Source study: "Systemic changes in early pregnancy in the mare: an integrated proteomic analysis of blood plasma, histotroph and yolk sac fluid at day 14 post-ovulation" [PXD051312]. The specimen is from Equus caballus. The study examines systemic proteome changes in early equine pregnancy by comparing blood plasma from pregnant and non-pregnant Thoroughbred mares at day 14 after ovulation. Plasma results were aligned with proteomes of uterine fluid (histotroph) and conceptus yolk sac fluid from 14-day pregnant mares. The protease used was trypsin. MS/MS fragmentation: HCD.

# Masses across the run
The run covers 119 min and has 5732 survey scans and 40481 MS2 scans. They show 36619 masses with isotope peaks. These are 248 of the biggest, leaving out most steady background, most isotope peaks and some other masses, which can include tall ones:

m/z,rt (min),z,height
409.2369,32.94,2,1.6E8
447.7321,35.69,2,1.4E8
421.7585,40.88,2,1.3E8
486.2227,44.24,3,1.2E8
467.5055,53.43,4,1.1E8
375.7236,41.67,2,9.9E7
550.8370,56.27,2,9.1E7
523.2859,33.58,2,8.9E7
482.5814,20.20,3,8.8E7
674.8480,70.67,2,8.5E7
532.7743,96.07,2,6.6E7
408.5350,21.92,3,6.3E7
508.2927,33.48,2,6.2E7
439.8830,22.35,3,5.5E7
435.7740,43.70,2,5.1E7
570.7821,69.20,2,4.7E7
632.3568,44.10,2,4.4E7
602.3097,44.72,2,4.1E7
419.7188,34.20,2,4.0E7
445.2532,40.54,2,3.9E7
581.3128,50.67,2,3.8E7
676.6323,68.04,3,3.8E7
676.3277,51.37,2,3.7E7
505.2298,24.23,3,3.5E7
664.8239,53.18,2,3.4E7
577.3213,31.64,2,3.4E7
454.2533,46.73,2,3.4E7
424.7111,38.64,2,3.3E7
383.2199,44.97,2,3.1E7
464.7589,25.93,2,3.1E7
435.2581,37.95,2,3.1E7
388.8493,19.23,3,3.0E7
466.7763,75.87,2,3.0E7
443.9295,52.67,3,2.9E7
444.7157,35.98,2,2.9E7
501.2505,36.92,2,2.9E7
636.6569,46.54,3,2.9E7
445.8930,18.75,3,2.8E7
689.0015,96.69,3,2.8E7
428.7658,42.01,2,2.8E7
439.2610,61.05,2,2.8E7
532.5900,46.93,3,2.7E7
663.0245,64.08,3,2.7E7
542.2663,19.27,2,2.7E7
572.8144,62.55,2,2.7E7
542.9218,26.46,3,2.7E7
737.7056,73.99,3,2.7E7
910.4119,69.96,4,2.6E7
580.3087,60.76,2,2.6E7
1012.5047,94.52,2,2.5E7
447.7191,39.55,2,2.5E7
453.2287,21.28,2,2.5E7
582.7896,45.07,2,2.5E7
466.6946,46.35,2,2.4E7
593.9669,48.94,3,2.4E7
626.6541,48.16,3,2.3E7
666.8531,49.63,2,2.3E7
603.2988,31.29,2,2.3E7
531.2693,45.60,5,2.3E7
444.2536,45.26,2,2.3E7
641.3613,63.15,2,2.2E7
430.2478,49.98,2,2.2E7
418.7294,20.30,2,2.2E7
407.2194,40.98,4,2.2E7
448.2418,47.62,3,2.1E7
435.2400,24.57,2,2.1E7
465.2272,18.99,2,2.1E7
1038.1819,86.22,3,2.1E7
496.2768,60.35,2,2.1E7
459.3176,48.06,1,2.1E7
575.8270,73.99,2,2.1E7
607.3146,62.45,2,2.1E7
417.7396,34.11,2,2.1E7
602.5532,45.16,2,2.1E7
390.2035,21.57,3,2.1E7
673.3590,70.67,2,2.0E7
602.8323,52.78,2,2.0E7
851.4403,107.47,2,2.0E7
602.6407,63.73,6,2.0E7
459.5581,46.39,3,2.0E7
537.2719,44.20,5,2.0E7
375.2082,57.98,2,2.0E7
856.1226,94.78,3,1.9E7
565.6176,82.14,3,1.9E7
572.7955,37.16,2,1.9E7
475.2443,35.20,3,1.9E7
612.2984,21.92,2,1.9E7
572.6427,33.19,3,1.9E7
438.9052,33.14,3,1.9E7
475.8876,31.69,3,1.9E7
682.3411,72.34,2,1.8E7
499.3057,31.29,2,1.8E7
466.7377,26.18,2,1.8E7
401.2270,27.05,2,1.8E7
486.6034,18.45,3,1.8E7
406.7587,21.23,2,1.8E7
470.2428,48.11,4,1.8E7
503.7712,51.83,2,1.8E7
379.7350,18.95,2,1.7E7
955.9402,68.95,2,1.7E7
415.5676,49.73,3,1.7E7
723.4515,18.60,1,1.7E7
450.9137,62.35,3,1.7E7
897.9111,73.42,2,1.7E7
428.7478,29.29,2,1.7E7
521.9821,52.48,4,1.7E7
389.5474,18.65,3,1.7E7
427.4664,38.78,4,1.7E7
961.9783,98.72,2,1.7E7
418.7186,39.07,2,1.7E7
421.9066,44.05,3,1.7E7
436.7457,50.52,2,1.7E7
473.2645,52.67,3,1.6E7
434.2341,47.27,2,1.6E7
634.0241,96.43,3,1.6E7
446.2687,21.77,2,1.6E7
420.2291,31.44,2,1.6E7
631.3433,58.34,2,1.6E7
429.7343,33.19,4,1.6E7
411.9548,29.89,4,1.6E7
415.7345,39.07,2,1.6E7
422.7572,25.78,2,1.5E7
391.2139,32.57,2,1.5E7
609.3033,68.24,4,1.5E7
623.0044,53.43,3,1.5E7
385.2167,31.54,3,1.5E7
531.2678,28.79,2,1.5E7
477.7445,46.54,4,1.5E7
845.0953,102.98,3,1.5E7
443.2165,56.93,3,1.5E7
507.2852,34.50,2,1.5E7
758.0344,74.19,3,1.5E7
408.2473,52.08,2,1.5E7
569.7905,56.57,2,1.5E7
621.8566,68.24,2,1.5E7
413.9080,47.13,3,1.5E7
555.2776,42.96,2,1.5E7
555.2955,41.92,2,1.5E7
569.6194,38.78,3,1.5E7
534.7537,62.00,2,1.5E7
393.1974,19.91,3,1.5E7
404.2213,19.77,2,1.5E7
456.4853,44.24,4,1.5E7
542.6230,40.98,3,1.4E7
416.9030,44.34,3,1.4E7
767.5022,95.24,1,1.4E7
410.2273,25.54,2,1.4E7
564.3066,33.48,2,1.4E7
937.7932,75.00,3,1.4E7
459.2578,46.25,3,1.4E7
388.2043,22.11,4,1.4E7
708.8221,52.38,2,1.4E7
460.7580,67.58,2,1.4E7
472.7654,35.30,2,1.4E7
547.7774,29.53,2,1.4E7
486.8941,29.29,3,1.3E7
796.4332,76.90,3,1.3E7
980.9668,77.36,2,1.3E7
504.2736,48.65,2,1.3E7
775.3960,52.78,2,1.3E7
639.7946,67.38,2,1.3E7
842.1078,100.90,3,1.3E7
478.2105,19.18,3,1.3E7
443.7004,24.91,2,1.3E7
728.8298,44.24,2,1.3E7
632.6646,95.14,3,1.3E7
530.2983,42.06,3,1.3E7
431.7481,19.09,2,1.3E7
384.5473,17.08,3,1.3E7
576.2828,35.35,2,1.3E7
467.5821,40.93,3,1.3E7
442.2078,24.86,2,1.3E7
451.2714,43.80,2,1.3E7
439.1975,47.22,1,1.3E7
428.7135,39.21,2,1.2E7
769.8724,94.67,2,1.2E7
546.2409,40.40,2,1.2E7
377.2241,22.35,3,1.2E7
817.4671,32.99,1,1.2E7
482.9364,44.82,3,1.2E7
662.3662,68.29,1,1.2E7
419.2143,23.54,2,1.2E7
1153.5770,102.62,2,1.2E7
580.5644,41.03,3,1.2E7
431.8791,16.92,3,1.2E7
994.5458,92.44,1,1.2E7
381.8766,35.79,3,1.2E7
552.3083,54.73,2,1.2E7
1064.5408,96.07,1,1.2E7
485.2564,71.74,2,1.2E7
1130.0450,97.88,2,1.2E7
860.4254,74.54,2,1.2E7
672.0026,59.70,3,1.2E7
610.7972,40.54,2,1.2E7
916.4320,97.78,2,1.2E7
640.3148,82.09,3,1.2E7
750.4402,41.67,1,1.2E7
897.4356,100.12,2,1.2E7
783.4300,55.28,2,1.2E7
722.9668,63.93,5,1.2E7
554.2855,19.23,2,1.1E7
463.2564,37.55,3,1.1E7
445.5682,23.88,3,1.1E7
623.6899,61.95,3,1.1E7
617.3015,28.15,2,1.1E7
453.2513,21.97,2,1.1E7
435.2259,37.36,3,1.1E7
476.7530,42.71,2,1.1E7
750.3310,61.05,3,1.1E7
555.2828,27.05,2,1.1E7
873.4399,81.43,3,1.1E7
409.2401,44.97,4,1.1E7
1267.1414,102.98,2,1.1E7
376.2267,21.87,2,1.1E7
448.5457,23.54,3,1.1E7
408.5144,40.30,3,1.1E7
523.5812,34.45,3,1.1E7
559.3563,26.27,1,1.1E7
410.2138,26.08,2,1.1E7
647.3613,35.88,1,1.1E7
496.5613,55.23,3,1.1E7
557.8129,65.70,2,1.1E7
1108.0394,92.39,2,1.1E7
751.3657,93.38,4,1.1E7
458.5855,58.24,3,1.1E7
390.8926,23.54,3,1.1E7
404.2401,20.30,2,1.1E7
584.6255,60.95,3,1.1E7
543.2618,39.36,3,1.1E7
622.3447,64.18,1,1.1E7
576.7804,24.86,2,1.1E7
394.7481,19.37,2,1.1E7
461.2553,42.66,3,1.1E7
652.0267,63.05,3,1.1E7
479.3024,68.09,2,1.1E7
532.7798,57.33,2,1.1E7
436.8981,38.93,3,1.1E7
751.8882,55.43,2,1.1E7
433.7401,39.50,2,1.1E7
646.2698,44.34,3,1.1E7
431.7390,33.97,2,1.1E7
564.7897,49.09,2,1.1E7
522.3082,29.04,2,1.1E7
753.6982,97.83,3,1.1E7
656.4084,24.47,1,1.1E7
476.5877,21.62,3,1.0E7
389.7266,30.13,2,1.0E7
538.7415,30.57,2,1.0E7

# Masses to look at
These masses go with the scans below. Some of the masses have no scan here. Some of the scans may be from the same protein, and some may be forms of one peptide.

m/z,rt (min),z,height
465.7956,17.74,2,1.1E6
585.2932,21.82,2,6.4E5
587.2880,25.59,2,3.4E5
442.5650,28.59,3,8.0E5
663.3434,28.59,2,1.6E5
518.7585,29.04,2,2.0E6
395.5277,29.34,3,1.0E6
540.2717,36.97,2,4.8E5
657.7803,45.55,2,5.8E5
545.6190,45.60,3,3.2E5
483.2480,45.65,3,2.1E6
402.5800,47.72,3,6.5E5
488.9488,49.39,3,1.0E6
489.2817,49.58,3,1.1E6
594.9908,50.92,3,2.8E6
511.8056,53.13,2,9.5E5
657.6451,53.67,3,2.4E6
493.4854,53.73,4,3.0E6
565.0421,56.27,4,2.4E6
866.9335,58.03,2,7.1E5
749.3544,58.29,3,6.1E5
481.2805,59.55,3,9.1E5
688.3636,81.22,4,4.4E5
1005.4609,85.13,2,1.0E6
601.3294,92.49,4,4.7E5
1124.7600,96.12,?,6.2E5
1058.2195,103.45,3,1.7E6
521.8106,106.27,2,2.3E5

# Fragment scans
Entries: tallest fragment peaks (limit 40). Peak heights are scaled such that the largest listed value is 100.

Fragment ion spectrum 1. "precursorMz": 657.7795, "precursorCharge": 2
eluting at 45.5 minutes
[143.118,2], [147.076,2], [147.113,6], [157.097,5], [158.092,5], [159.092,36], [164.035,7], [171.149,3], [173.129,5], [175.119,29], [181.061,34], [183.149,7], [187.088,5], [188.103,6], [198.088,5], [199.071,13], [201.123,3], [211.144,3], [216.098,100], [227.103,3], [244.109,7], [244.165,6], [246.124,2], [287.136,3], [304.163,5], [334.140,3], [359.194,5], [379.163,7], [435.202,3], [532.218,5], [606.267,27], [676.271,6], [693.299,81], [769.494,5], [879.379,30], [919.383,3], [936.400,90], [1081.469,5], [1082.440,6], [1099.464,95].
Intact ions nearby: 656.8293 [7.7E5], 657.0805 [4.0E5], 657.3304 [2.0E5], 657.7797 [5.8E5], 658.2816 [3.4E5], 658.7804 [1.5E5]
First choice: SQYGWSGNMER (confidence 99%)
Protein: Endoplasmin (HSP90B1, A0A9L0T291)
Ion assignments: 175.119 y1, 304.163 y2, 435.202 y3, 606.267 y5, 693.299 y6, 879.379 y7, 936.400 y8, 1099.464 y9, 216.098 b2, 379.163 b3, 158.092 y1-NH3, 287.136 y2-NH3, 532.218 y4-NH3, 676.271 y6-NH3, 1082.440 y9-NH3, 198.088 b2-H2O, 199.071 b2-NH3, 188.103 a2, 244.109 GW internal, 159.092 imm. W

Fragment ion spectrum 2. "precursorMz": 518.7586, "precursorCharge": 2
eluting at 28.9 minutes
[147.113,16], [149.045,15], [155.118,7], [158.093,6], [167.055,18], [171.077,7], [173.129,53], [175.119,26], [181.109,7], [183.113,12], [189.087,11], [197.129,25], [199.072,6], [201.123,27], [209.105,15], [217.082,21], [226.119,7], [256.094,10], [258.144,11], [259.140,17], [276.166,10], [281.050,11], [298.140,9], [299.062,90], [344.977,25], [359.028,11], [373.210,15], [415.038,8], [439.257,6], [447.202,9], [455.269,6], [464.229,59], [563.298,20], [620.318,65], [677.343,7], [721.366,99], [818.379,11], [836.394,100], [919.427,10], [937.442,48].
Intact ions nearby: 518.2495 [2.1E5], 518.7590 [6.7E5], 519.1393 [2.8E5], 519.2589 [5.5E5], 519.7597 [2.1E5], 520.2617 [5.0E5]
First choice: VTDTGVGMTR (confidence 99%)
Protein: Endoplasmin (HSP90B1, A0A9L0T291)
Ion assignments: 175.119 y1, 276.166 y2, 464.229 y4, 563.298 y5, 620.318 y6, 721.366 y7, 836.394 y8, 937.442 y9, 201.123 b2, 158.093 y1-NH3, 259.140 y2-NH3, 447.202 y4-NH3, 818.379 y8-H2O, 919.427 y9-H2O, 183.113 b2-H2O, 298.140 b3-H2O, 173.129 a2, 189.087 TD-CO internal, 199.072 TD-H2O internal, 217.082 TD internal, 258.144 TGV internal

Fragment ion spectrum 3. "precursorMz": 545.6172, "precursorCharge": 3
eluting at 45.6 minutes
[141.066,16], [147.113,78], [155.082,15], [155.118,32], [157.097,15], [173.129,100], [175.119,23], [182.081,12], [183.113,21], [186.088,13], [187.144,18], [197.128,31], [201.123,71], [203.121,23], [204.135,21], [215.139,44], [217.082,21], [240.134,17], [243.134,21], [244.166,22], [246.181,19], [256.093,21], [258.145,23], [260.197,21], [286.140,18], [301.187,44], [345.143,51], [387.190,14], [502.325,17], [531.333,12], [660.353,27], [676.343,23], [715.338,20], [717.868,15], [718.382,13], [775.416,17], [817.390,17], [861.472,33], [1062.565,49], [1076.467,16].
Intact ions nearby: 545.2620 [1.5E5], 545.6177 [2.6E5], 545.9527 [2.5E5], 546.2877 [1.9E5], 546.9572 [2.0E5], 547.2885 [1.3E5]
First choice: VTDTGVGMTREELVK (confidence 75%)
Protein: Endoplasmin (HSP90B1, A0A9L0T291), if the peptide is right
Ion assignments: 147.113 y1, 246.181 y2, 1062.565 y9, 660.353 y12 2+, 717.868 y13 2+, 201.123 b2, 183.113 b2-H2O, 173.129 a2, 240.134 TGV-H2O internal, 258.145 TGV internal

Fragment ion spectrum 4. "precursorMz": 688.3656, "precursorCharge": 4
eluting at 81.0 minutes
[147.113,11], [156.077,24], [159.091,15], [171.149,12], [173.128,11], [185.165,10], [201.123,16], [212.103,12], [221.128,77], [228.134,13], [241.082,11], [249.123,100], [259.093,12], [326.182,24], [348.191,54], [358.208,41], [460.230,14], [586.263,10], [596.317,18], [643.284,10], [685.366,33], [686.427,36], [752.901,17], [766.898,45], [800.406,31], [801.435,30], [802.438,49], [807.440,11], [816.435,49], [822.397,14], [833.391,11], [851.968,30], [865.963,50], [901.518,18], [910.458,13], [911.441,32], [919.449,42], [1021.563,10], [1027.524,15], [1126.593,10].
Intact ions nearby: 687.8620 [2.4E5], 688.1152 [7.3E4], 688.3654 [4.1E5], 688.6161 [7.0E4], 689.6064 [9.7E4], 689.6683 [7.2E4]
First choice: EVSTRFRLPPGEYVVVPSTFEPNK with an M+2 precursor (confidence 90%)
Protein: Calpain-1 catalytic subunit (CAPN1, A0A9L0T9Z7)
Ion assignments: 147.113 y1, 358.208 y3, 822.397 y7, 919.449 y8, 460.230 y8 2+, 685.366 b12 2+, 766.898 b13 2+, 816.435 b14 2+, 865.963 b15 2+, 201.123 a2

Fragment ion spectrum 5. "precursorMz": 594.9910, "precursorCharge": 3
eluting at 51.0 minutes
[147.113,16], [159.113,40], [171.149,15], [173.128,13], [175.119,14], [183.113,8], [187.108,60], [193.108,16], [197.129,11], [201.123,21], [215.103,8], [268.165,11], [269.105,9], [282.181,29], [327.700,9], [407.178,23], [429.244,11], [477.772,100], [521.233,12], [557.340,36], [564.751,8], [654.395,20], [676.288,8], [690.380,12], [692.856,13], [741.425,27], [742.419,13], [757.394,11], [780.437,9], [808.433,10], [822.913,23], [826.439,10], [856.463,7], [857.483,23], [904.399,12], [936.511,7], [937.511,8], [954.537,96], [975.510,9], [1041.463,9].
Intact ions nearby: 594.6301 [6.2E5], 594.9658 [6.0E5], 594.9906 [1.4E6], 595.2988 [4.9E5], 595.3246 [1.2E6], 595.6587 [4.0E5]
First choice: LSVVSVEDPPERTAGVK (confidence 90%)
Protein: Electron transfer flavoprotein subunit beta (ETFB, A0A9L0SBU9)
Ion assignments: 147.113 y1, 857.483 y8, 429.244 y8 2+, 954.537 y9, 477.772 y9 2+, 692.856 y13 2+, 201.123 b2, 742.419 y7-H2O, 937.511 y9-NH3, 826.439 y16-H2O 2+, 183.113 b2-H2O, 282.181 b3-H2O, 173.128 a2, 159.113 SV-CO internal, 187.108 SV internal

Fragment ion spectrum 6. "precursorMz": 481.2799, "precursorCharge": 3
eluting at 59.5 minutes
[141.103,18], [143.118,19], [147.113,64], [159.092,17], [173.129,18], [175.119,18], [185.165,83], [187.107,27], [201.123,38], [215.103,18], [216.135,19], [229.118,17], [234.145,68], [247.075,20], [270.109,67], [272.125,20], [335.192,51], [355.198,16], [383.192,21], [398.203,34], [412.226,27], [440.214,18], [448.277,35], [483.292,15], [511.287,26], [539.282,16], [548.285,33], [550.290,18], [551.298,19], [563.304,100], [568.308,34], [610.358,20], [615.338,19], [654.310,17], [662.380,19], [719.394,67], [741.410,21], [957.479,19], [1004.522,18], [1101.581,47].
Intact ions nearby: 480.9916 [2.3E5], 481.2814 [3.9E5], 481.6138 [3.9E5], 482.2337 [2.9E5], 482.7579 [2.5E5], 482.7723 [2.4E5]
First choice: VIKPGDLGVDLTSK (confidence 99%)
Protein: Electron transfer flavoprotein subunit beta (ETFB, A0A9L0SBU9)
Ion assignments: 147.113 y1, 234.145 y2, 335.192 y3, 448.277 y4, 563.304 y5, 662.380 y6, 719.394 y7, 1004.522 y10, 1101.581 y11, 551.298 y11 2+, 615.338 y12 2+, 610.358 b6, 216.135 y2-H2O, 159.092 y3-H2O 2+, 185.165 a2, 187.107 VD-CO internal, 201.123 DL-CO internal, 215.103 VD internal, 229.118 DL internal, 270.109 PGD internal, 272.125 GVD internal, 383.192 PGDL internal, 398.203 KPGD internal, 440.214 PGDLG internal, 539.282 PGDLGV internal

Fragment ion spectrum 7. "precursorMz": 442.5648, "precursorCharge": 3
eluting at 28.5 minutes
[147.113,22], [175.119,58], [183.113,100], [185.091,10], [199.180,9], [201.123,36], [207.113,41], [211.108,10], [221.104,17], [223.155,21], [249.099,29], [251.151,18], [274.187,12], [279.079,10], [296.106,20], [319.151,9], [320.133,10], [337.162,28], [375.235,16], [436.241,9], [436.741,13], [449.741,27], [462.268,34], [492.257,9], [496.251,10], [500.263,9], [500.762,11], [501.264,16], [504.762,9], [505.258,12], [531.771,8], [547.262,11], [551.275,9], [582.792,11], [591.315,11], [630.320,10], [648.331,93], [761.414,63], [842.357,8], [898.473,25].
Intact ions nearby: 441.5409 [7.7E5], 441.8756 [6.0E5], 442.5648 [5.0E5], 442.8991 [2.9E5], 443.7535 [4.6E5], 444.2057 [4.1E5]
First choice: EVAQHLGESTVR (confidence 99%)
Protein: H(+)-transporting two-sector ATPase (ATP5F1B, A0A9L0TKA3)
Ion assignments: 175.119 y1, 274.187 y2, 375.235 y3, 462.268 y4, 591.315 y5, 648.331 y6, 761.414 y7, 898.473 y8, 449.741 y8 2+, 630.320 y6-H2O, 504.762 y9-H2O 2+, 505.258 y9-NH3 2+, 211.108 b2-H2O, 547.262 b5-H2O, 201.123 a2, 223.155 HL-CO internal, 251.151 HL internal, 337.162 AQH internal

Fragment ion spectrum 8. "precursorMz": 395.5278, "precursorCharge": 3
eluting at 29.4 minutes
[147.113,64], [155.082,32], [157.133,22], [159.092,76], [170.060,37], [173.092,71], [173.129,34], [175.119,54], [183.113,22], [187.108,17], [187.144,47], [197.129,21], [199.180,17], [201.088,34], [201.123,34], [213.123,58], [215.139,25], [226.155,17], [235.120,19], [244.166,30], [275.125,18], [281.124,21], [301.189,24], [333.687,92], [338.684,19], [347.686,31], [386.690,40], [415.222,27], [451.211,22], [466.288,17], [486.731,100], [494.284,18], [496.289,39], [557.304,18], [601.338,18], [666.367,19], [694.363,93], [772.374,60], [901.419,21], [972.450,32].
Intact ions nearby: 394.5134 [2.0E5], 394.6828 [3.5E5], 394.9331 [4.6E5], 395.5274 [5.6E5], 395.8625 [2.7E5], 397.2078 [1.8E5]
First choice: AEVRTHYDPP (confidence 65%)
Protein: Heterogeneous nuclear ribonucleoprotein H1 (HNRNPH1, F7C113), if the peptide is right
Ion assignments: 213.123 y2, 201.088 b2, 557.304 b5, 694.363 b6, 347.686 b6 2+, 972.450 b8, 486.731 b8 2+, 173.092 a2, 666.367 a6, 494.284 VRTH internal

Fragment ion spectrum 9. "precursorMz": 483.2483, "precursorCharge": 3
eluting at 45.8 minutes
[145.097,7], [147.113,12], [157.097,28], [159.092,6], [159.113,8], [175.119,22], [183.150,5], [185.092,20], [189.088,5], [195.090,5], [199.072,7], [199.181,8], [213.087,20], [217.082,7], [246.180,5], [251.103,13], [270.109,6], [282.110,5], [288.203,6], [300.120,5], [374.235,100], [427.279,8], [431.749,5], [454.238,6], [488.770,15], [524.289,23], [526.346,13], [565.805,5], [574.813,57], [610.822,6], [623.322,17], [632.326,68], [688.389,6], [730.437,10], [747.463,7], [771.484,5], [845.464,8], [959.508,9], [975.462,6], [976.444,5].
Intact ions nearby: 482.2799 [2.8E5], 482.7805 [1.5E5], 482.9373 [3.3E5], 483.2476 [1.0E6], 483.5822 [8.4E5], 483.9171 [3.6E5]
First choice: SPDTANDGFVRLR (confidence 99%)
Protein: Heterogeneous nuclear ribonucleoprotein H1 (HNRNPH1, F7C113)
Ion assignments: 175.119 y1, 288.203 y2, 747.463 y6, 374.235 y6 2+, 431.749 y7 2+, 488.770 y8 2+, 524.289 y9 2+, 574.813 y10 2+, 632.326 y11 2+, 454.238 y12 3+, 185.092 b2, 300.120 b3, 427.279 y3-NH3, 526.346 y4-NH3, 730.437 y6-NH3, 845.464 y7-NH3, 959.508 y8-NH3, 565.805 y10-H2O 2+, 623.322 y11-H2O 2+, 282.110 b3-H2O, 157.097 a2, 189.088 DT-CO internal, 199.072 DT-H2O internal, 213.087 PD internal, 217.082 DT internal

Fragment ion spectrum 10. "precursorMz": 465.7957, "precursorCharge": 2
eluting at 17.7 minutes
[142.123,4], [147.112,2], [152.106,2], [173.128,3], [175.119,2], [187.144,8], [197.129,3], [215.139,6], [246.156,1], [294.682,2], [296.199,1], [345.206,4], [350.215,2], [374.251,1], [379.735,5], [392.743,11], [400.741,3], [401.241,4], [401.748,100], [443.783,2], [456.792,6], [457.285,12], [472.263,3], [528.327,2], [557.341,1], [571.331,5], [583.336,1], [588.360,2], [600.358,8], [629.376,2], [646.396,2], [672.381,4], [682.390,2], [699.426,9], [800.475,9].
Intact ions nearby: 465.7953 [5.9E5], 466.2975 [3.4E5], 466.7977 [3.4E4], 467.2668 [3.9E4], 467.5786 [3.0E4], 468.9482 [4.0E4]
First choice: LTVSRARK (confidence 95%)
Protein: H(+)-transporting two-sector ATPase (ATP5F1B, A0A9L0TKA3)
Ion assignments: 147.112 y1, 374.251 y3, 215.139 b2, 401.241 b4, 557.341 b5, 392.743 b7 2+, 600.358 y5-NH3, 699.426 y6-NH3, 350.215 y6-NH3 2+, 800.475 y7-NH3, 400.741 y7-NH3 2+, 197.129 b2-H2O, 296.199 b3-H2O, 187.144 a2, 456.792 prec-H2O 2+, 457.285 prec-NH3 2+

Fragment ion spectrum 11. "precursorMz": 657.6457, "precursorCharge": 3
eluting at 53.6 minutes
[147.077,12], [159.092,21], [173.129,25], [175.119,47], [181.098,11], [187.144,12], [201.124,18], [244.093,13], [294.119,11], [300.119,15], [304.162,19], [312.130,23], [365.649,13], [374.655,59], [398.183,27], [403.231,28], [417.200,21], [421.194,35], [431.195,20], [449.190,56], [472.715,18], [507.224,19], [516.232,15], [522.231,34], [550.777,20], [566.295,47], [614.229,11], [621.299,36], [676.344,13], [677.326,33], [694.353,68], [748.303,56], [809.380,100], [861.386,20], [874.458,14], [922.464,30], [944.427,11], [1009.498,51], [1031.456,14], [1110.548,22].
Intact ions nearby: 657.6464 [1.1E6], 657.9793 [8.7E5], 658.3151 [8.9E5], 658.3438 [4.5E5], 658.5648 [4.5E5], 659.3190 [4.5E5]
First choice: SSHHPSDITSLDQYVER (confidence 99%)
Protein: Endoplasmin (HSP90B1, A0A9L0T291)
Ion assignments: 175.119 y1, 304.162 y2, 403.231 y3, 566.295 y4, 694.353 y5, 809.380 y6, 922.464 y7, 1009.498 y8, 1110.548 y9, 312.130 b3, 449.190 b4, 748.303 b7, 374.655 b7 2+, 861.386 b8, 431.195 b8 2+, 676.344 y5-H2O, 677.326 y5-NH3, 294.119 b3-H2O, 365.649 b7-H2O 2+, 944.427 b9-H2O, 472.715 b9-H2O 2+, 1031.456 b10-H2O, 516.232 b10-H2O 2+, 147.077 a2, 421.194 a4, 173.129 SL-CO internal, 201.124 SL internal, 244.093 DQ internal, 300.119 PSD internal, 417.200 SDIT internal

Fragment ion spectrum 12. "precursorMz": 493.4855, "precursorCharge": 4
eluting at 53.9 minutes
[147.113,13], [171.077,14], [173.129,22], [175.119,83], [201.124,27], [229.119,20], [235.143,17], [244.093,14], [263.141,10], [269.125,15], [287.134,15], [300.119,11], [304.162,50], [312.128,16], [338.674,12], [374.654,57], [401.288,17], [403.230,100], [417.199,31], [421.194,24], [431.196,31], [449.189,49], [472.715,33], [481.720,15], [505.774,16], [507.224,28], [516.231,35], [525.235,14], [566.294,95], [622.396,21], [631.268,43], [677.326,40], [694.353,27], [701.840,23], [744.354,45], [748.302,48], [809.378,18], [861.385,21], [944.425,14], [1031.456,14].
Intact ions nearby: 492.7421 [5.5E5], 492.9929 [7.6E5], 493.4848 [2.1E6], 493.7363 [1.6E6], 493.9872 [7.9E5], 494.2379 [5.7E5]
Same neutral mass as scan 11, in a different charge state and at about the same time. Recurring here: that scan's b8, b8 2+, y1, y2, y3, y4, y5 and y6.
First choice: SSHHPSDITSLDQYVER (confidence 99%)
Protein: Endoplasmin (HSP90B1, A0A9L0T291)
Ion assignments: 175.119 y1, 304.162 y2, 403.230 y3, 566.294 y4, 694.353 y5, 809.378 y6, 312.128 b3, 449.189 b4, 748.302 b7, 374.654 b7 2+, 861.385 b8, 431.196 b8 2+, 481.720 b9 2+, 525.235 b10 2+, 287.134 y2-NH3, 677.326 y5-NH3, 338.674 y5-H2O 2+, 944.425 b9-H2O, 472.715 b9-H2O 2+, 1031.456 b10-H2O, 516.231 b10-H2O 2+, 421.194 a4, 173.129 SL-CO internal, 201.124 SL internal, 229.119 DI internal, 235.143 YV-CO internal, 244.093 DQ internal, 263.141 YV internal, 300.119 PSD internal, 417.199 SDIT internal

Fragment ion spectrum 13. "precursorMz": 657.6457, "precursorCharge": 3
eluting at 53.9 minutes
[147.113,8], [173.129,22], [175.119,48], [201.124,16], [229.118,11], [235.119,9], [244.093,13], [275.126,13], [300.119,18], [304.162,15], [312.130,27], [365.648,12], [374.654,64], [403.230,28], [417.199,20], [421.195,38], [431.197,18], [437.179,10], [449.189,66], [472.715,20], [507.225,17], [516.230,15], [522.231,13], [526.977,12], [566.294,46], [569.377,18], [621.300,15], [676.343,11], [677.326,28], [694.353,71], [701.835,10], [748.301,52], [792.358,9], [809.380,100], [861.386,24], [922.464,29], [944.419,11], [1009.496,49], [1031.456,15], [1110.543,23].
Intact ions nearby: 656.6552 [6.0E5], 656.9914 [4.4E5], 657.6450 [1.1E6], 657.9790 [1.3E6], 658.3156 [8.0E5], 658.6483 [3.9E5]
The same precursor as scan 11 and at about the same time. Shared peaks include that scan's y2, y3, y4, y5, y6, y7, y8 and y9.
First choice: SSHHPSDITSLDQYVER (confidence 99%)
Protein: Endoplasmin (HSP90B1, A0A9L0T291)
Ion assignments: 175.119 y1, 304.162 y2, 403.230 y3, 566.294 y4, 694.353 y5, 809.380 y6, 922.464 y7, 1009.496 y8, 1110.543 y9, 312.130 b3, 449.189 b4, 748.301 b7, 374.654 b7 2+, 861.386 b8, 431.197 b8 2+, 676.343 y5-H2O, 677.326 y5-NH3, 792.358 y6-NH3, 365.648 b7-H2O 2+, 944.419 b9-H2O, 472.715 b9-H2O 2+, 1031.456 b10-H2O, 516.230 b10-H2O 2+, 421.195 a4, 173.129 SL-CO internal, 201.124 SL internal, 229.118 DI internal, 235.119 HP internal, 244.093 DQ internal, 275.126 HH internal, 300.119 PSD internal, 417.199 SDIT internal, 437.179 HPSD internal

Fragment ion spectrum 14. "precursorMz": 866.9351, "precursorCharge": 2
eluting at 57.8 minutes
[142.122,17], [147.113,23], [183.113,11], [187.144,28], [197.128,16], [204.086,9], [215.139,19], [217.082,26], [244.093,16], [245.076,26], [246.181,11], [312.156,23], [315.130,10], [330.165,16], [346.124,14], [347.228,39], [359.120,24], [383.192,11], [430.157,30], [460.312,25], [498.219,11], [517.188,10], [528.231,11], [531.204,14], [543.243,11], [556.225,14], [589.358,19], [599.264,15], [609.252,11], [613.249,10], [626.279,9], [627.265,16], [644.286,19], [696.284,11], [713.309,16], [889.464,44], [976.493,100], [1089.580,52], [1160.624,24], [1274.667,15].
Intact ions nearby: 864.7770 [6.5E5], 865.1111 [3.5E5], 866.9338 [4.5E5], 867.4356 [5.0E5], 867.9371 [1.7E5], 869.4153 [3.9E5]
First choice: LTDENALSGNEELTVK (confidence 99%)
Protein: Endoplasmin (HSP90B1, A0A9L0T291)
Ion assignments: 147.113 y1, 246.181 y2, 347.228 y3, 460.312 y4, 589.358 y5, 889.464 y8, 976.493 y9, 1089.580 y10, 1160.624 y11, 1274.667 y12, 215.139 b2, 330.165 b3, 644.286 b6, 197.128 b2-H2O, 312.156 b3-H2O, 556.225 b5-NH3, 626.279 b6-H2O, 627.265 b6-NH3, 187.144 a2, 217.082 TD internal, 244.093 EN internal, 245.076 DE internal, 315.130 ENA internal, 346.124 TDE internal, 359.120 DEN internal, 430.157 DENA internal

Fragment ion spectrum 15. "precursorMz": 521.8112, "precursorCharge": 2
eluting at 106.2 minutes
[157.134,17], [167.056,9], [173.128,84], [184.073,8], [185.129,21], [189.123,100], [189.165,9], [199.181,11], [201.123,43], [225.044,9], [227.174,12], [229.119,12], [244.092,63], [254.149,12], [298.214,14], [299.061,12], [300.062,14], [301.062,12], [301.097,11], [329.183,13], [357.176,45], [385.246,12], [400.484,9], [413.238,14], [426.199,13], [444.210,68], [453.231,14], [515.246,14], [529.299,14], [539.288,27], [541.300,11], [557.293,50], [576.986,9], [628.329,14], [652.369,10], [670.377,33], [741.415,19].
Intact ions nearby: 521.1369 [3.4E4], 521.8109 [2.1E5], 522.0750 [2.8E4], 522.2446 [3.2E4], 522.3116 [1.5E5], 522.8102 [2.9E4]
First choice: SLQDIIAILG (confidence 99%)
Protein: H(+)-transporting two-sector ATPase (ATP5F1B, A0A9L0TKA3)
Ion assignments: 189.123 y2, 201.123 b2, 329.183 b3, 444.210 b4, 557.293 b5, 670.377 b6, 741.415 b7, 426.199 b4-H2O, 539.288 b5-H2O, 652.369 b6-H2O, 173.128 a2, 529.299 a5, 157.134 IA-CO internal, 185.129 IA internal, 199.181 II-CO internal, 227.174 II internal, 229.119 DI internal, 244.092 QD internal, 298.214 IIA internal, 357.176 LQD internal, 413.238 DIIA internal

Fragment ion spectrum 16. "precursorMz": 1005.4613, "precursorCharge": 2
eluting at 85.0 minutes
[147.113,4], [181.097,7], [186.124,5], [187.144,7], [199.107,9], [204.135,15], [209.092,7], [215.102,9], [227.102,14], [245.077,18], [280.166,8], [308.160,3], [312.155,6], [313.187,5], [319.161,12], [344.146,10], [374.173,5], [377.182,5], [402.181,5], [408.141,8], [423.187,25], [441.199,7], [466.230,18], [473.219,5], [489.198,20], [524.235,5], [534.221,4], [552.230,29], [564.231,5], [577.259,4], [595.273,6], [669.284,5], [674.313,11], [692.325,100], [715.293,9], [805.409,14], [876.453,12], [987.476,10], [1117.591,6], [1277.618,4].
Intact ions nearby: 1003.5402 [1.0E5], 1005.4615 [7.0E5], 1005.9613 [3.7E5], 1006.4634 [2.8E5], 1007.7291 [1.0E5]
First choice: EPVDEYC[Carbamidomethyl]IQALPEFDGK (confidence 99%)
Protein: Endoplasmin (HSP90B1, A0A9L0T291)
Ion assignments: 147.113 y1, 204.135 y2, 319.161 y3, 466.230 y4, 595.273 y5, 692.325 y6, 805.409 y7, 876.453 y8, 1117.591 y10, 1277.618 y11, 227.102 b2, 441.199 b4, 186.124 y2-H2O, 577.259 y5-H2O, 674.313 y6-H2O, 987.476 y9-NH3, 209.092 b2-H2O, 308.160 b3-H2O, 423.187 b4-H2O, 552.230 b5-H2O, 715.293 b6-H2O, 199.107 a2, 215.102 VD internal, 245.077 DE internal, 312.155 PVD internal, 313.187 IQA internal, 344.146 VDE internal, 374.173 PEF internal, 402.181 C[Carbamidomethyl]IQ internal, 408.141 DEY internal, 473.219 C[Carbamidomethyl]IQA internal, 489.198 PEFD internal

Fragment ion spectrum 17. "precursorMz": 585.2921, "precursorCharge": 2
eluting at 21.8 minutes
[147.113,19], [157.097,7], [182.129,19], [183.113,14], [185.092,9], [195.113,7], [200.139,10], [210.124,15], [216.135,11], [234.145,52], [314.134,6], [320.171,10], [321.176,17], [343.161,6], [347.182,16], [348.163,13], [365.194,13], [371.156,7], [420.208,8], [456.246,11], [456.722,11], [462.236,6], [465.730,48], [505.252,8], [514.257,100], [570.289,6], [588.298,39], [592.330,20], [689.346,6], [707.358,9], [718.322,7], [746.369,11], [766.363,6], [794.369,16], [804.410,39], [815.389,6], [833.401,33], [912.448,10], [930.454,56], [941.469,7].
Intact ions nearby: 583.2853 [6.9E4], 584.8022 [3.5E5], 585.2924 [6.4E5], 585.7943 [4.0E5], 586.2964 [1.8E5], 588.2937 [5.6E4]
First choice: AAPPSGTPAGESK (confidence 99%)
Protein: 14 kDa phosphohistidine phosphatase (MAMDC4, A0A3Q2I7A4)
Ion assignments: 147.113 y1, 234.145 y2, 420.208 y4, 588.298 y6, 689.346 y7, 746.369 y8, 833.401 y9, 930.454 y10, 465.730 y10 2+, 514.257 y11 2+, 216.135 y2-H2O, 570.289 y6-H2O, 815.389 y9-H2O, 912.448 y10-H2O, 456.722 y10-H2O 2+, 505.252 y11-H2O 2+, 157.097 PS-CO internal, 185.092 PS internal, 195.113 PP internal, 343.161 PSGT internal

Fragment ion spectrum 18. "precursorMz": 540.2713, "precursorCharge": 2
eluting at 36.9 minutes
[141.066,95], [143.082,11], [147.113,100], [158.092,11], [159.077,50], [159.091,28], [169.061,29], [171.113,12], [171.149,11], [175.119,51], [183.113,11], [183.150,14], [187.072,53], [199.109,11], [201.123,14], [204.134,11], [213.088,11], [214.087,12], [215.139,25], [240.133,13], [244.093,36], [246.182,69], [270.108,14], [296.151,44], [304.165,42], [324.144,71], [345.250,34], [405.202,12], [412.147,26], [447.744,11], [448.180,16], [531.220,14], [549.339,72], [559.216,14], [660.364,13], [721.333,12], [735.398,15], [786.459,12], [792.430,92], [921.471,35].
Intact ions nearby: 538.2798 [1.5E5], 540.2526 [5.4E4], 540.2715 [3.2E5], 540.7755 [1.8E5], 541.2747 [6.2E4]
First choice: GTEGGEGFVVK (confidence 99%)
Protein: Heterogeneous nuclear ribonucleoprotein H1 (HNRNPH1, F7C113)
Ion assignments: 147.113 y1, 246.182 y2, 345.250 y3, 549.339 y5, 735.398 y7, 792.430 y8, 921.471 y9, 159.077 b2, 660.364 y6-H2O, 141.066 b2-H2O, 270.108 b3-H2O, 169.061 EG-H2O internal, 187.072 EG internal, 244.093 EGG internal, 304.165 GFV internal

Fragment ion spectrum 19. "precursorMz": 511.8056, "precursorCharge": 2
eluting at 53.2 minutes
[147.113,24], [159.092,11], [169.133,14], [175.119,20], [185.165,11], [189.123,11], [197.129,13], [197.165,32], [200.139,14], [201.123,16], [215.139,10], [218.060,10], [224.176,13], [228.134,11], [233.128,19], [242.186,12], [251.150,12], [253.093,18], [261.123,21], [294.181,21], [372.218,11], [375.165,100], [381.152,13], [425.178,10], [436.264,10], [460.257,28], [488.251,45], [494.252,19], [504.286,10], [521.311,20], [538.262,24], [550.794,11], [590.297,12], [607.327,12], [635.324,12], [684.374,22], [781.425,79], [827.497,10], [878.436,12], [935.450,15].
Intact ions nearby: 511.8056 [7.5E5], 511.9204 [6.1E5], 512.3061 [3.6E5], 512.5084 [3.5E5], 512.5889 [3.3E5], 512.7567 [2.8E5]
First choice: KIPYNLFK (confidence 99%)
Protein: Sulfhydryl oxidase (QSOX1, A0A9L0S1K0)
Ion assignments: 147.113 y1, 294.181 y2, 521.311 y4, 684.374 y5, 781.425 y6, 242.186 b2, 504.286 y4-NH3, 224.176 b2-H2O, 375.165 PYN internal, 488.251 IPYN internal

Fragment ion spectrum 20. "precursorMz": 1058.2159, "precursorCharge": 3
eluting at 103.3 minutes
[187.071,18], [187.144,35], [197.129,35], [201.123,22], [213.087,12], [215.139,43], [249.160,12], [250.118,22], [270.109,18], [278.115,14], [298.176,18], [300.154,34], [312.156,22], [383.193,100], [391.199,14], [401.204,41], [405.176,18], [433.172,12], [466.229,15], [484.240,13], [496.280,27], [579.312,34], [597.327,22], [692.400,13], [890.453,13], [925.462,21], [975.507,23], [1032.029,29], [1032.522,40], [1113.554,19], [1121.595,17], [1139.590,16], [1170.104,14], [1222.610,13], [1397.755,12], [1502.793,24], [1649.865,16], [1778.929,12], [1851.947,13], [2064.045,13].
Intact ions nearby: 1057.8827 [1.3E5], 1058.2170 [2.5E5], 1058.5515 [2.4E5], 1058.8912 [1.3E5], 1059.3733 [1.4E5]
First choice: unidentified

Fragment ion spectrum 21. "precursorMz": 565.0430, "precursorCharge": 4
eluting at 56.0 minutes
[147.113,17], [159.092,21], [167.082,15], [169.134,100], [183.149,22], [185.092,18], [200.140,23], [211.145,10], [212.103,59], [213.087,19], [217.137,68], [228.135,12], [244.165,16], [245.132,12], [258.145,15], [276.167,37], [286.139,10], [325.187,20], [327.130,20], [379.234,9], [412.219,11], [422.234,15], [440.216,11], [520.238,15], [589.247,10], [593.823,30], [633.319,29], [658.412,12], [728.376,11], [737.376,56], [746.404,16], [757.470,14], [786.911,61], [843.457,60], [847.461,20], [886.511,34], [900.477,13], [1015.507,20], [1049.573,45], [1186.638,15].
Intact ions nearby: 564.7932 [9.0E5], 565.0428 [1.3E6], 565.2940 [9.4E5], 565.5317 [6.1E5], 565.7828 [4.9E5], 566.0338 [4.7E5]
First choice: IMDPNIVGTEHYEVARGVQK with an M+1 precursor (confidence 99%)
Protein: H(+)-transporting two-sector ATPase (ATP5F1B, A0A9L0TKA3)
Ion assignments: 147.113 y1, 757.470 y7, 379.234 y7 2+, 886.511 y8, 1049.573 y9, 1186.638 y10, 593.823 y10 2+, 737.376 y13 2+, 786.911 y14 2+, 843.457 y15 2+, 900.477 y16 2+, 245.132 b2, 258.145 y2-NH3, 728.376 y13-H2O 2+, 217.137 a2, 185.092 DP-CO internal, 200.140 NI-CO internal, 212.103 PN internal, 213.087 DP internal, 228.135 NI internal, 325.187 PNI internal, 327.130 DPN internal, 440.216 DPNI internal

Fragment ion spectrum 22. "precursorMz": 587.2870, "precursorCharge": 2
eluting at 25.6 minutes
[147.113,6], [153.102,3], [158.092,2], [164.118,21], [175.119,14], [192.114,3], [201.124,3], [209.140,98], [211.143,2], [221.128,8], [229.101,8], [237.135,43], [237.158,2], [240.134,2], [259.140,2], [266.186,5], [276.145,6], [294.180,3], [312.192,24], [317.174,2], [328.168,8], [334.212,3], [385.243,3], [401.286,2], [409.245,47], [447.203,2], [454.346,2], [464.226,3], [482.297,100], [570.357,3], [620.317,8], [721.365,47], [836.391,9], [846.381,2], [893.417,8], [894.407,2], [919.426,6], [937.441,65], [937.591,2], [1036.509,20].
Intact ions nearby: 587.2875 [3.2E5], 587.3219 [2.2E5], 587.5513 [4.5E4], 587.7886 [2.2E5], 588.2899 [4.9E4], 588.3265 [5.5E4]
Against scan 2, the neutral mass is about 137.06 Da heavier. Recurring here: that scan's y1, y4, y6, y7, y8 and y9.
First choice: HVTDTGVGMTR (confidence 99%)
Protein: Endoplasmin (HSP90B1, A0A9L0T291)
Ion assignments: 175.119 y1, 464.226 y4, 620.317 y6, 721.365 y7, 836.391 y8, 937.441 y9, 1036.509 y10, 237.135 b2, 158.092 y1-NH3, 259.140 y2-NH3, 447.203 y4-NH3, 919.426 y9-H2O, 209.140 a2, 201.124 VT internal

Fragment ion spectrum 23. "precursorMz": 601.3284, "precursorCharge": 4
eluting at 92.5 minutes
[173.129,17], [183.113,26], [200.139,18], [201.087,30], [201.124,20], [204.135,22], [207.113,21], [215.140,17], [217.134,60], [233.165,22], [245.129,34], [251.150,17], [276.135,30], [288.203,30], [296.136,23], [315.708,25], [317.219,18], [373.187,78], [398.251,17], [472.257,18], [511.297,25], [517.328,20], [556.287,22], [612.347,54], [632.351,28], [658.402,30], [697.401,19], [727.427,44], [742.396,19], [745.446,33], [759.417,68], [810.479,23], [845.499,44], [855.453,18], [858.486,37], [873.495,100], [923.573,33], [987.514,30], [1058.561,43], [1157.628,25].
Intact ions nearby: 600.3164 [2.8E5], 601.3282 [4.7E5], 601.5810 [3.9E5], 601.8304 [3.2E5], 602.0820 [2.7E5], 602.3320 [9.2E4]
First choice: IQRFLSQPFQVAEVFTGHLGK (confidence 99%)
Protein: H(+)-transporting two-sector ATPase (ATP5F1B, A0A9L0TKA3)
Ion assignments: 204.135 y2, 317.219 y3, 511.297 y5, 612.347 y6, 759.417 y7, 858.486 y8, 987.514 y9, 1058.561 y10, 1157.628 y11, 398.251 b3, 658.402 b5, 745.446 b6, 873.495 b7, 742.396 y7-NH3, 727.427 b6-H2O, 845.499 a7, 173.129 LS-CO internal, 183.113 LS-H2O internal, 201.087 AE internal, 201.124 LS internal, 217.134 PF-CO internal, 245.129 PF internal, 251.150 HL internal, 276.135 FQ internal, 296.136 TGH internal, 373.187 QPF internal, 472.257 PFQV internal

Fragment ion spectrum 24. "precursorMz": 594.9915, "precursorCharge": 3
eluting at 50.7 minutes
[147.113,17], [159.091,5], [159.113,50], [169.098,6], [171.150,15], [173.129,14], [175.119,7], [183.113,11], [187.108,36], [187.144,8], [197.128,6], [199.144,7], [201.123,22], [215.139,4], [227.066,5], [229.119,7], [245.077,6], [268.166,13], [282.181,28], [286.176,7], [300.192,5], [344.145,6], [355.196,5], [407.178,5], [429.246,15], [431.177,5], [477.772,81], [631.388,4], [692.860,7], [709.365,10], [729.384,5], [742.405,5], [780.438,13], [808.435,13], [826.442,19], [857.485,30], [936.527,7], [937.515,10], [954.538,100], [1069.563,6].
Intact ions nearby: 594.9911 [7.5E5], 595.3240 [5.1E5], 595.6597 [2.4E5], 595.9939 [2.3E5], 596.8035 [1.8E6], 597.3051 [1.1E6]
Same precursor as scan 5 and at about the same time. Recurring here: scan 5's b2, y1, y8, y8 2+, y9, y9 2+ and y13 2+.
First choice: LSVVSVEDPPERTAGVK (confidence 99%)
Protein: Electron transfer flavoprotein subunit beta (ETFB, A0A9L0SBU9)
Ion assignments: 147.113 y1, 631.388 y6, 857.485 y8, 429.246 y8 2+, 954.538 y9, 477.772 y9 2+, 1069.563 y10, 692.860 y13 2+, 201.123 b2, 300.192 b3, 286.176 y3-NH3, 936.527 y9-H2O, 937.515 y9-NH3, 826.442 y16-H2O 2+, 183.113 b2-H2O, 282.181 b3-H2O, 173.129 a2, 159.113 SV-CO internal, 169.098 SV-H2O internal, 171.150 VV-CO internal, 187.108 SV internal, 199.144 VV internal, 227.066 ED-H2O internal, 229.119 VE internal, 245.077 ED internal, 344.145 VED internal, 431.177 SVED internal

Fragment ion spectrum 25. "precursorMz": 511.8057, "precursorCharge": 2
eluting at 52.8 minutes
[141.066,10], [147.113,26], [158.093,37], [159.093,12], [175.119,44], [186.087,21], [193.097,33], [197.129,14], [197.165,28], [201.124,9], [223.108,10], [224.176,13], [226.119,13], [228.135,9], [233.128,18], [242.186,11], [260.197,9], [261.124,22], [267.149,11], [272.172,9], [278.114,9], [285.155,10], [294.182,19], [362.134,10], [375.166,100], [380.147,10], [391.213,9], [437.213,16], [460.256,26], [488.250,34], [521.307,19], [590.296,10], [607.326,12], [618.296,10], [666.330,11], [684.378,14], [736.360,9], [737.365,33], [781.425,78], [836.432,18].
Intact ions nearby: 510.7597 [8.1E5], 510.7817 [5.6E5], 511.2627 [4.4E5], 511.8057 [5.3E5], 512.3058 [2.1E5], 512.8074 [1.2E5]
The same precursor as scan 19 and at about the same time. Shared peaks include scan 19's b2, y1, y2, y4, y5 and y6.
First choice: KIPYNLFK (confidence 99%)
Protein: Sulfhydryl oxidase (QSOX1, A0A9L0S1K0)
Ion assignments: 147.113 y1, 294.182 y2, 521.307 y4, 684.378 y5, 781.425 y6, 391.213 y6 2+, 242.186 b2, 224.176 b2-H2O, 375.166 PYN internal, 488.250 IPYN internal

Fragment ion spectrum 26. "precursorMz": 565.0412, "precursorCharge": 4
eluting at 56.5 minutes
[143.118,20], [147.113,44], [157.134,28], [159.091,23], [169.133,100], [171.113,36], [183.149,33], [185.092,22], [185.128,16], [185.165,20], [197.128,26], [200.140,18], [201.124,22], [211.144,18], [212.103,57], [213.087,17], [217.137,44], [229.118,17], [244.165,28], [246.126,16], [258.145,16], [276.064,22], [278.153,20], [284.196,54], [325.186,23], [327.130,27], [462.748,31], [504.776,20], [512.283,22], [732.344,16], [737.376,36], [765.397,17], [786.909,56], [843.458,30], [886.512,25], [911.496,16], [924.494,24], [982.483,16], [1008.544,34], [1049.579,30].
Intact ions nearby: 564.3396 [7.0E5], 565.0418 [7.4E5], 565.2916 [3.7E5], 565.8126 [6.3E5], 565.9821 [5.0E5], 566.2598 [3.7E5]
First choice: IMDPNIVGTEHYEVARGVQK with an M+1 precursor (confidence 90%)
Protein: H(+)-transporting two-sector ATPase (ATP5F1B, A0A9L0TKA3)
Ion assignments: 147.113 y1, 886.512 y8, 1049.579 y9, 737.376 y13 2+, 786.909 y14 2+, 843.458 y15 2+, 258.145 y2-NH3, 765.397 b7-H2O, 982.483 b18-H2O 2+, 217.137 a2, 325.186 PNI internal, 327.130 DPN internal

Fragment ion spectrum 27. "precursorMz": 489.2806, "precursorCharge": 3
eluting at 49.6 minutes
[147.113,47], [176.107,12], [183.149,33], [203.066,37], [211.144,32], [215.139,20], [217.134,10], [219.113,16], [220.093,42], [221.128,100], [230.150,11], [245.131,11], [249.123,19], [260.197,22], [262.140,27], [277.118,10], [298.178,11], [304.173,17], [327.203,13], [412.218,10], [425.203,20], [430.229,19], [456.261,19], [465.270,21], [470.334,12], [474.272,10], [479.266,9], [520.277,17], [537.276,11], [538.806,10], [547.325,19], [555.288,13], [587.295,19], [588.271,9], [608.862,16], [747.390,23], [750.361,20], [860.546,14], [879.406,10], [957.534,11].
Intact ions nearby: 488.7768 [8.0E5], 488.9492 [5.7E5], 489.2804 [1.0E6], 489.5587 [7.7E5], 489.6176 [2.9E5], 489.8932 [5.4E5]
First choice: TFEINPRHPLIK with an M+1 precursor (confidence 60%)
Protein: Endoplasmin (HSP90B1, A0A9L0T291), if the peptide is right
Ion assignments: 147.113 y1, 260.197 y2, 470.334 y4, 860.546 y7, 608.862 y10 2+, 249.123 b2, 588.271 b5-NH3, 221.128 a2

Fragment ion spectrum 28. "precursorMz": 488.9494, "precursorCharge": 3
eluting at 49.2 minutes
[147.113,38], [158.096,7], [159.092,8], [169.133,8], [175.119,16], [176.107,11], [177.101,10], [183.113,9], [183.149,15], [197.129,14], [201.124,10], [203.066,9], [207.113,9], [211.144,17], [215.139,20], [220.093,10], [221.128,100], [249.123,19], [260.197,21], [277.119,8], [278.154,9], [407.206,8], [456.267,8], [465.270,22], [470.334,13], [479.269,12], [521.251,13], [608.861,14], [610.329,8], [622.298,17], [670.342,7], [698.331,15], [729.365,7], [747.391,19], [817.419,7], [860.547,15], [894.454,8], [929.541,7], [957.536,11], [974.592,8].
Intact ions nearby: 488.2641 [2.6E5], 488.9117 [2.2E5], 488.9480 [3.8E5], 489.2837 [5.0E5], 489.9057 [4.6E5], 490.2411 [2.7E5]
First choice: TFEINPRHPLIK (confidence 99%)
Protein: Endoplasmin (HSP90B1, A0A9L0T291)
Ion assignments: 147.113 y1, 260.197 y2, 470.334 y4, 860.547 y7, 974.592 y8, 608.861 y10 2+, 249.123 b2, 221.128 a2

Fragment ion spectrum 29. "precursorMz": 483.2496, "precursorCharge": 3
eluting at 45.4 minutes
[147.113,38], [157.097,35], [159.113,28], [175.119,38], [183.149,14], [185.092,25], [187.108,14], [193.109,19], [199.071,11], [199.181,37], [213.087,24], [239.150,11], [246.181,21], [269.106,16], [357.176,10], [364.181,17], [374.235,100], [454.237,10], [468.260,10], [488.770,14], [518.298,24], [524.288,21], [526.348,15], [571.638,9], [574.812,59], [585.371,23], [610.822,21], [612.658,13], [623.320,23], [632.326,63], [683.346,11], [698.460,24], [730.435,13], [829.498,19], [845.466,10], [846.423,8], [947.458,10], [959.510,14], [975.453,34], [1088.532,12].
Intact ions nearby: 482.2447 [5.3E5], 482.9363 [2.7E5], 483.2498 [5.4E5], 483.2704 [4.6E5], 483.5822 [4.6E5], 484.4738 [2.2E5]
Same precursor as scan 9 and at about the same time. Recurring here: scan 9's b2, y1, y6 2+, y8 2+, y9 2+, y10 2+, y11 2+ and y12 3+.
First choice: SPDTANDGFVRLR (confidence 99%)
Protein: Heterogeneous nuclear ribonucleoprotein H1 (HNRNPH1, F7C113)
Ion assignments: 175.119 y1, 374.235 y6 2+, 488.770 y8 2+, 524.288 y9 2+, 574.812 y10 2+, 632.326 y11 2+, 454.237 y12 3+, 185.092 b2, 526.348 y4-NH3, 730.435 y6-NH3, 845.466 y7-NH3, 959.510 y8-NH3, 623.320 y11-H2O 2+, 157.097 a2, 213.087 PD internal

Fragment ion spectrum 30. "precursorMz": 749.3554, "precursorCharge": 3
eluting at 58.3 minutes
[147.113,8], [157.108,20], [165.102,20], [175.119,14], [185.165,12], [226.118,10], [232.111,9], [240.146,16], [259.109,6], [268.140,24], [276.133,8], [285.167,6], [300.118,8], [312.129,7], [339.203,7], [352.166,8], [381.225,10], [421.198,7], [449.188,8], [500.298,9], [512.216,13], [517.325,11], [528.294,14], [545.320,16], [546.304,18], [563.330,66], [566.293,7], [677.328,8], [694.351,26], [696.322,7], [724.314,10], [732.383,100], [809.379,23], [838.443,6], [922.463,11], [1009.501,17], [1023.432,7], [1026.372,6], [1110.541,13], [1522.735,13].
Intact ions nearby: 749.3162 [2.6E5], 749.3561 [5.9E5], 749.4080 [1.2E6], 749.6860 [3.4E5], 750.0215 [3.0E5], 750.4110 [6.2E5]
Relative to scan 11, this peptide measures about 275.13 Da heavier. Recurring here: scan 11's y1, y4, y5, y6, y7, y8 and y9. Shifted by that mass, divided by the ion's charge: that scan's b4 to 724.314 (b6 here), b7 to 1023.432 (b9 here), b7 2+ to 512.216 (b9 2+ here).
First choice: FQSSHHPSDITSLDQYVER (confidence 99%)
Protein: Endoplasmin (HSP90B1, A0A9L0T291)
Ion assignments: 175.119 y1, 566.293 y4, 694.351 y5, 809.379 y6, 922.463 y7, 1009.501 y8, 1110.541 y9, 1522.735 y13, 276.133 b2, 724.314 b6, 1023.432 b9, 512.216 b9 2+, 157.108 y1-H2O, 677.328 y5-NH3, 259.109 b2-NH3, 696.322 a6, 300.118 PSD internal, 312.129 SSH internal, 449.188 SSHH internal

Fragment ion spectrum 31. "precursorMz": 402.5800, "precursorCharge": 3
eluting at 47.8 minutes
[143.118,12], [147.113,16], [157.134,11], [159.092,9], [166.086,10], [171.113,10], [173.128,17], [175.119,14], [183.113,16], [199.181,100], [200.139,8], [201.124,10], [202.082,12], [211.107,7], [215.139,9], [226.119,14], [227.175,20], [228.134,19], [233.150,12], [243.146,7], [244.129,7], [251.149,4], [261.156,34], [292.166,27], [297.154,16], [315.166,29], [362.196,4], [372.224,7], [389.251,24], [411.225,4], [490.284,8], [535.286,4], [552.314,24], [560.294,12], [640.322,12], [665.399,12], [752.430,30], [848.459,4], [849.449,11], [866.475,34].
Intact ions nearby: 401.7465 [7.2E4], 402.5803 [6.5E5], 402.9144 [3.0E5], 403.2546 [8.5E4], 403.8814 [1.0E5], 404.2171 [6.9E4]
First choice: LIINSLYKNK (confidence 99%)
Protein: Endoplasmin (HSP90B1, A0A9L0T291)
Ion assignments: 147.113 y1, 261.156 y2, 389.251 y3, 552.314 y4, 665.399 y5, 752.430 y6, 866.475 y7, 490.284 y8 2+, 227.175 b2, 243.146 y2-H2O, 244.129 y2-NH3, 372.224 y3-NH3, 535.286 y4-NH3, 848.459 y7-H2O, 849.449 y7-NH3, 199.181 a2, 173.128 SL-CO internal, 183.113 SL-H2O internal, 200.139 IN-CO internal, 201.124 SL internal, 202.082 NS internal, 228.134 IN internal, 292.166 YK internal, 297.154 INS-H2O internal, 315.166 INS internal

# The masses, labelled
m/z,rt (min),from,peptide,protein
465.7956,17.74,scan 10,LTVSRARK,ATP5F1B
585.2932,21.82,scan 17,AAPPSGTPAGESK,MAMDC4
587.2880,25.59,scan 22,HVTDTGVGMTR,HSP90B1
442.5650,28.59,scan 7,EVAQHLGESTVR,ATP5F1B
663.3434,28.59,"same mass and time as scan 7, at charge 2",EVAQHLGESTVR,ATP5F1B
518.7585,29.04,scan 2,VTDTGVGMTR,HSP90B1
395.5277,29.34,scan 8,AEVRTHYDPP (uncertain),"HNRNPH1, if the peptide is right"
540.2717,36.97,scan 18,GTEGGEGFVVK,HNRNPH1
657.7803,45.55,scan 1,SQYGWSGNMER,HSP90B1
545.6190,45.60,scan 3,VTDTGVGMTREELVK (uncertain),"HSP90B1, if the peptide is right"
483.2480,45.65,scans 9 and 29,SPDTANDGFVRLR,HNRNPH1
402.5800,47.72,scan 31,LIINSLYKNK,HSP90B1
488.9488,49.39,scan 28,TFEINPRHPLIK,HSP90B1
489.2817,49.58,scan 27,TFEINPRHPLIK with an M+1 precursor (uncertain),"HSP90B1, if the peptide is right"
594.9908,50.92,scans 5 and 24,LSVVSVEDPPERTAGVK,ETFB
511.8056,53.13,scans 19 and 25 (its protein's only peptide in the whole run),KIPYNLFK,QSOX1 (rests on one peptide)
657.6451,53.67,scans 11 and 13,SSHHPSDITSLDQYVER,HSP90B1
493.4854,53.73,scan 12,SSHHPSDITSLDQYVER,HSP90B1
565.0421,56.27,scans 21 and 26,IMDPNIVGTEHYEVARGVQK with an M+1 precursor,ATP5F1B
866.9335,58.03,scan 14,LTDENALSGNEELTVK,HSP90B1
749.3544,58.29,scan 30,FQSSHHPSDITSLDQYVER,HSP90B1
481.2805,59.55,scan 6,VIKPGDLGVDLTSK,ETFB
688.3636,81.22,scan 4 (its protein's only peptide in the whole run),EVSTRFRLPPGEYVVVPSTFEPNK with an M+2 precursor,CAPN1 (rests on one peptide)
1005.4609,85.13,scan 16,EPVDEYC[Carbamidomethyl]IQALPEFDGK,HSP90B1
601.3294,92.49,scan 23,IQRFLSQPFQVAEVFTGHLGK,ATP5F1B
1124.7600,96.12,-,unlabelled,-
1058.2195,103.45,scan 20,unlabelled,-
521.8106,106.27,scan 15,SLQDIIAILG,ATP5F1B

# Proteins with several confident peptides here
- Scans 1, 2, 11, 12, 13, 14, 16, 22, 28, 30 and 31: 9 peptides of Endoplasmin (HSP90B1, A0A9L0T291). These scans cover residues 88-97, 120-135, 146-156, 512-530, 570-586, 650-660 and 684-695 of its 814 residues. Scans 3 and 27 may belong here too.
- Scans 5, 6 and 24: 2 peptides of Electron transfer flavoprotein subunit beta (ETFB, A0A9L0SBU9). These scans cover residues 195-225 of its 242 residues.
- Scans 7, 10, 15, 21, 23 and 26: 5 peptides of H(+)-transporting two-sector ATPase (ATP5F1B, A0A9L0TKA3). These scans cover residues 153-164, 409-428, 435-444 and 454-482 of its 530 residues.
- Scans 9, 18 and 29: 2 peptides of Heterogeneous nuclear ribonucleoprotein H1 (HNRNPH1, F7C113). These scans cover residues 4-14 and 104-116 of its 449 residues. Scan 8 may belong here too.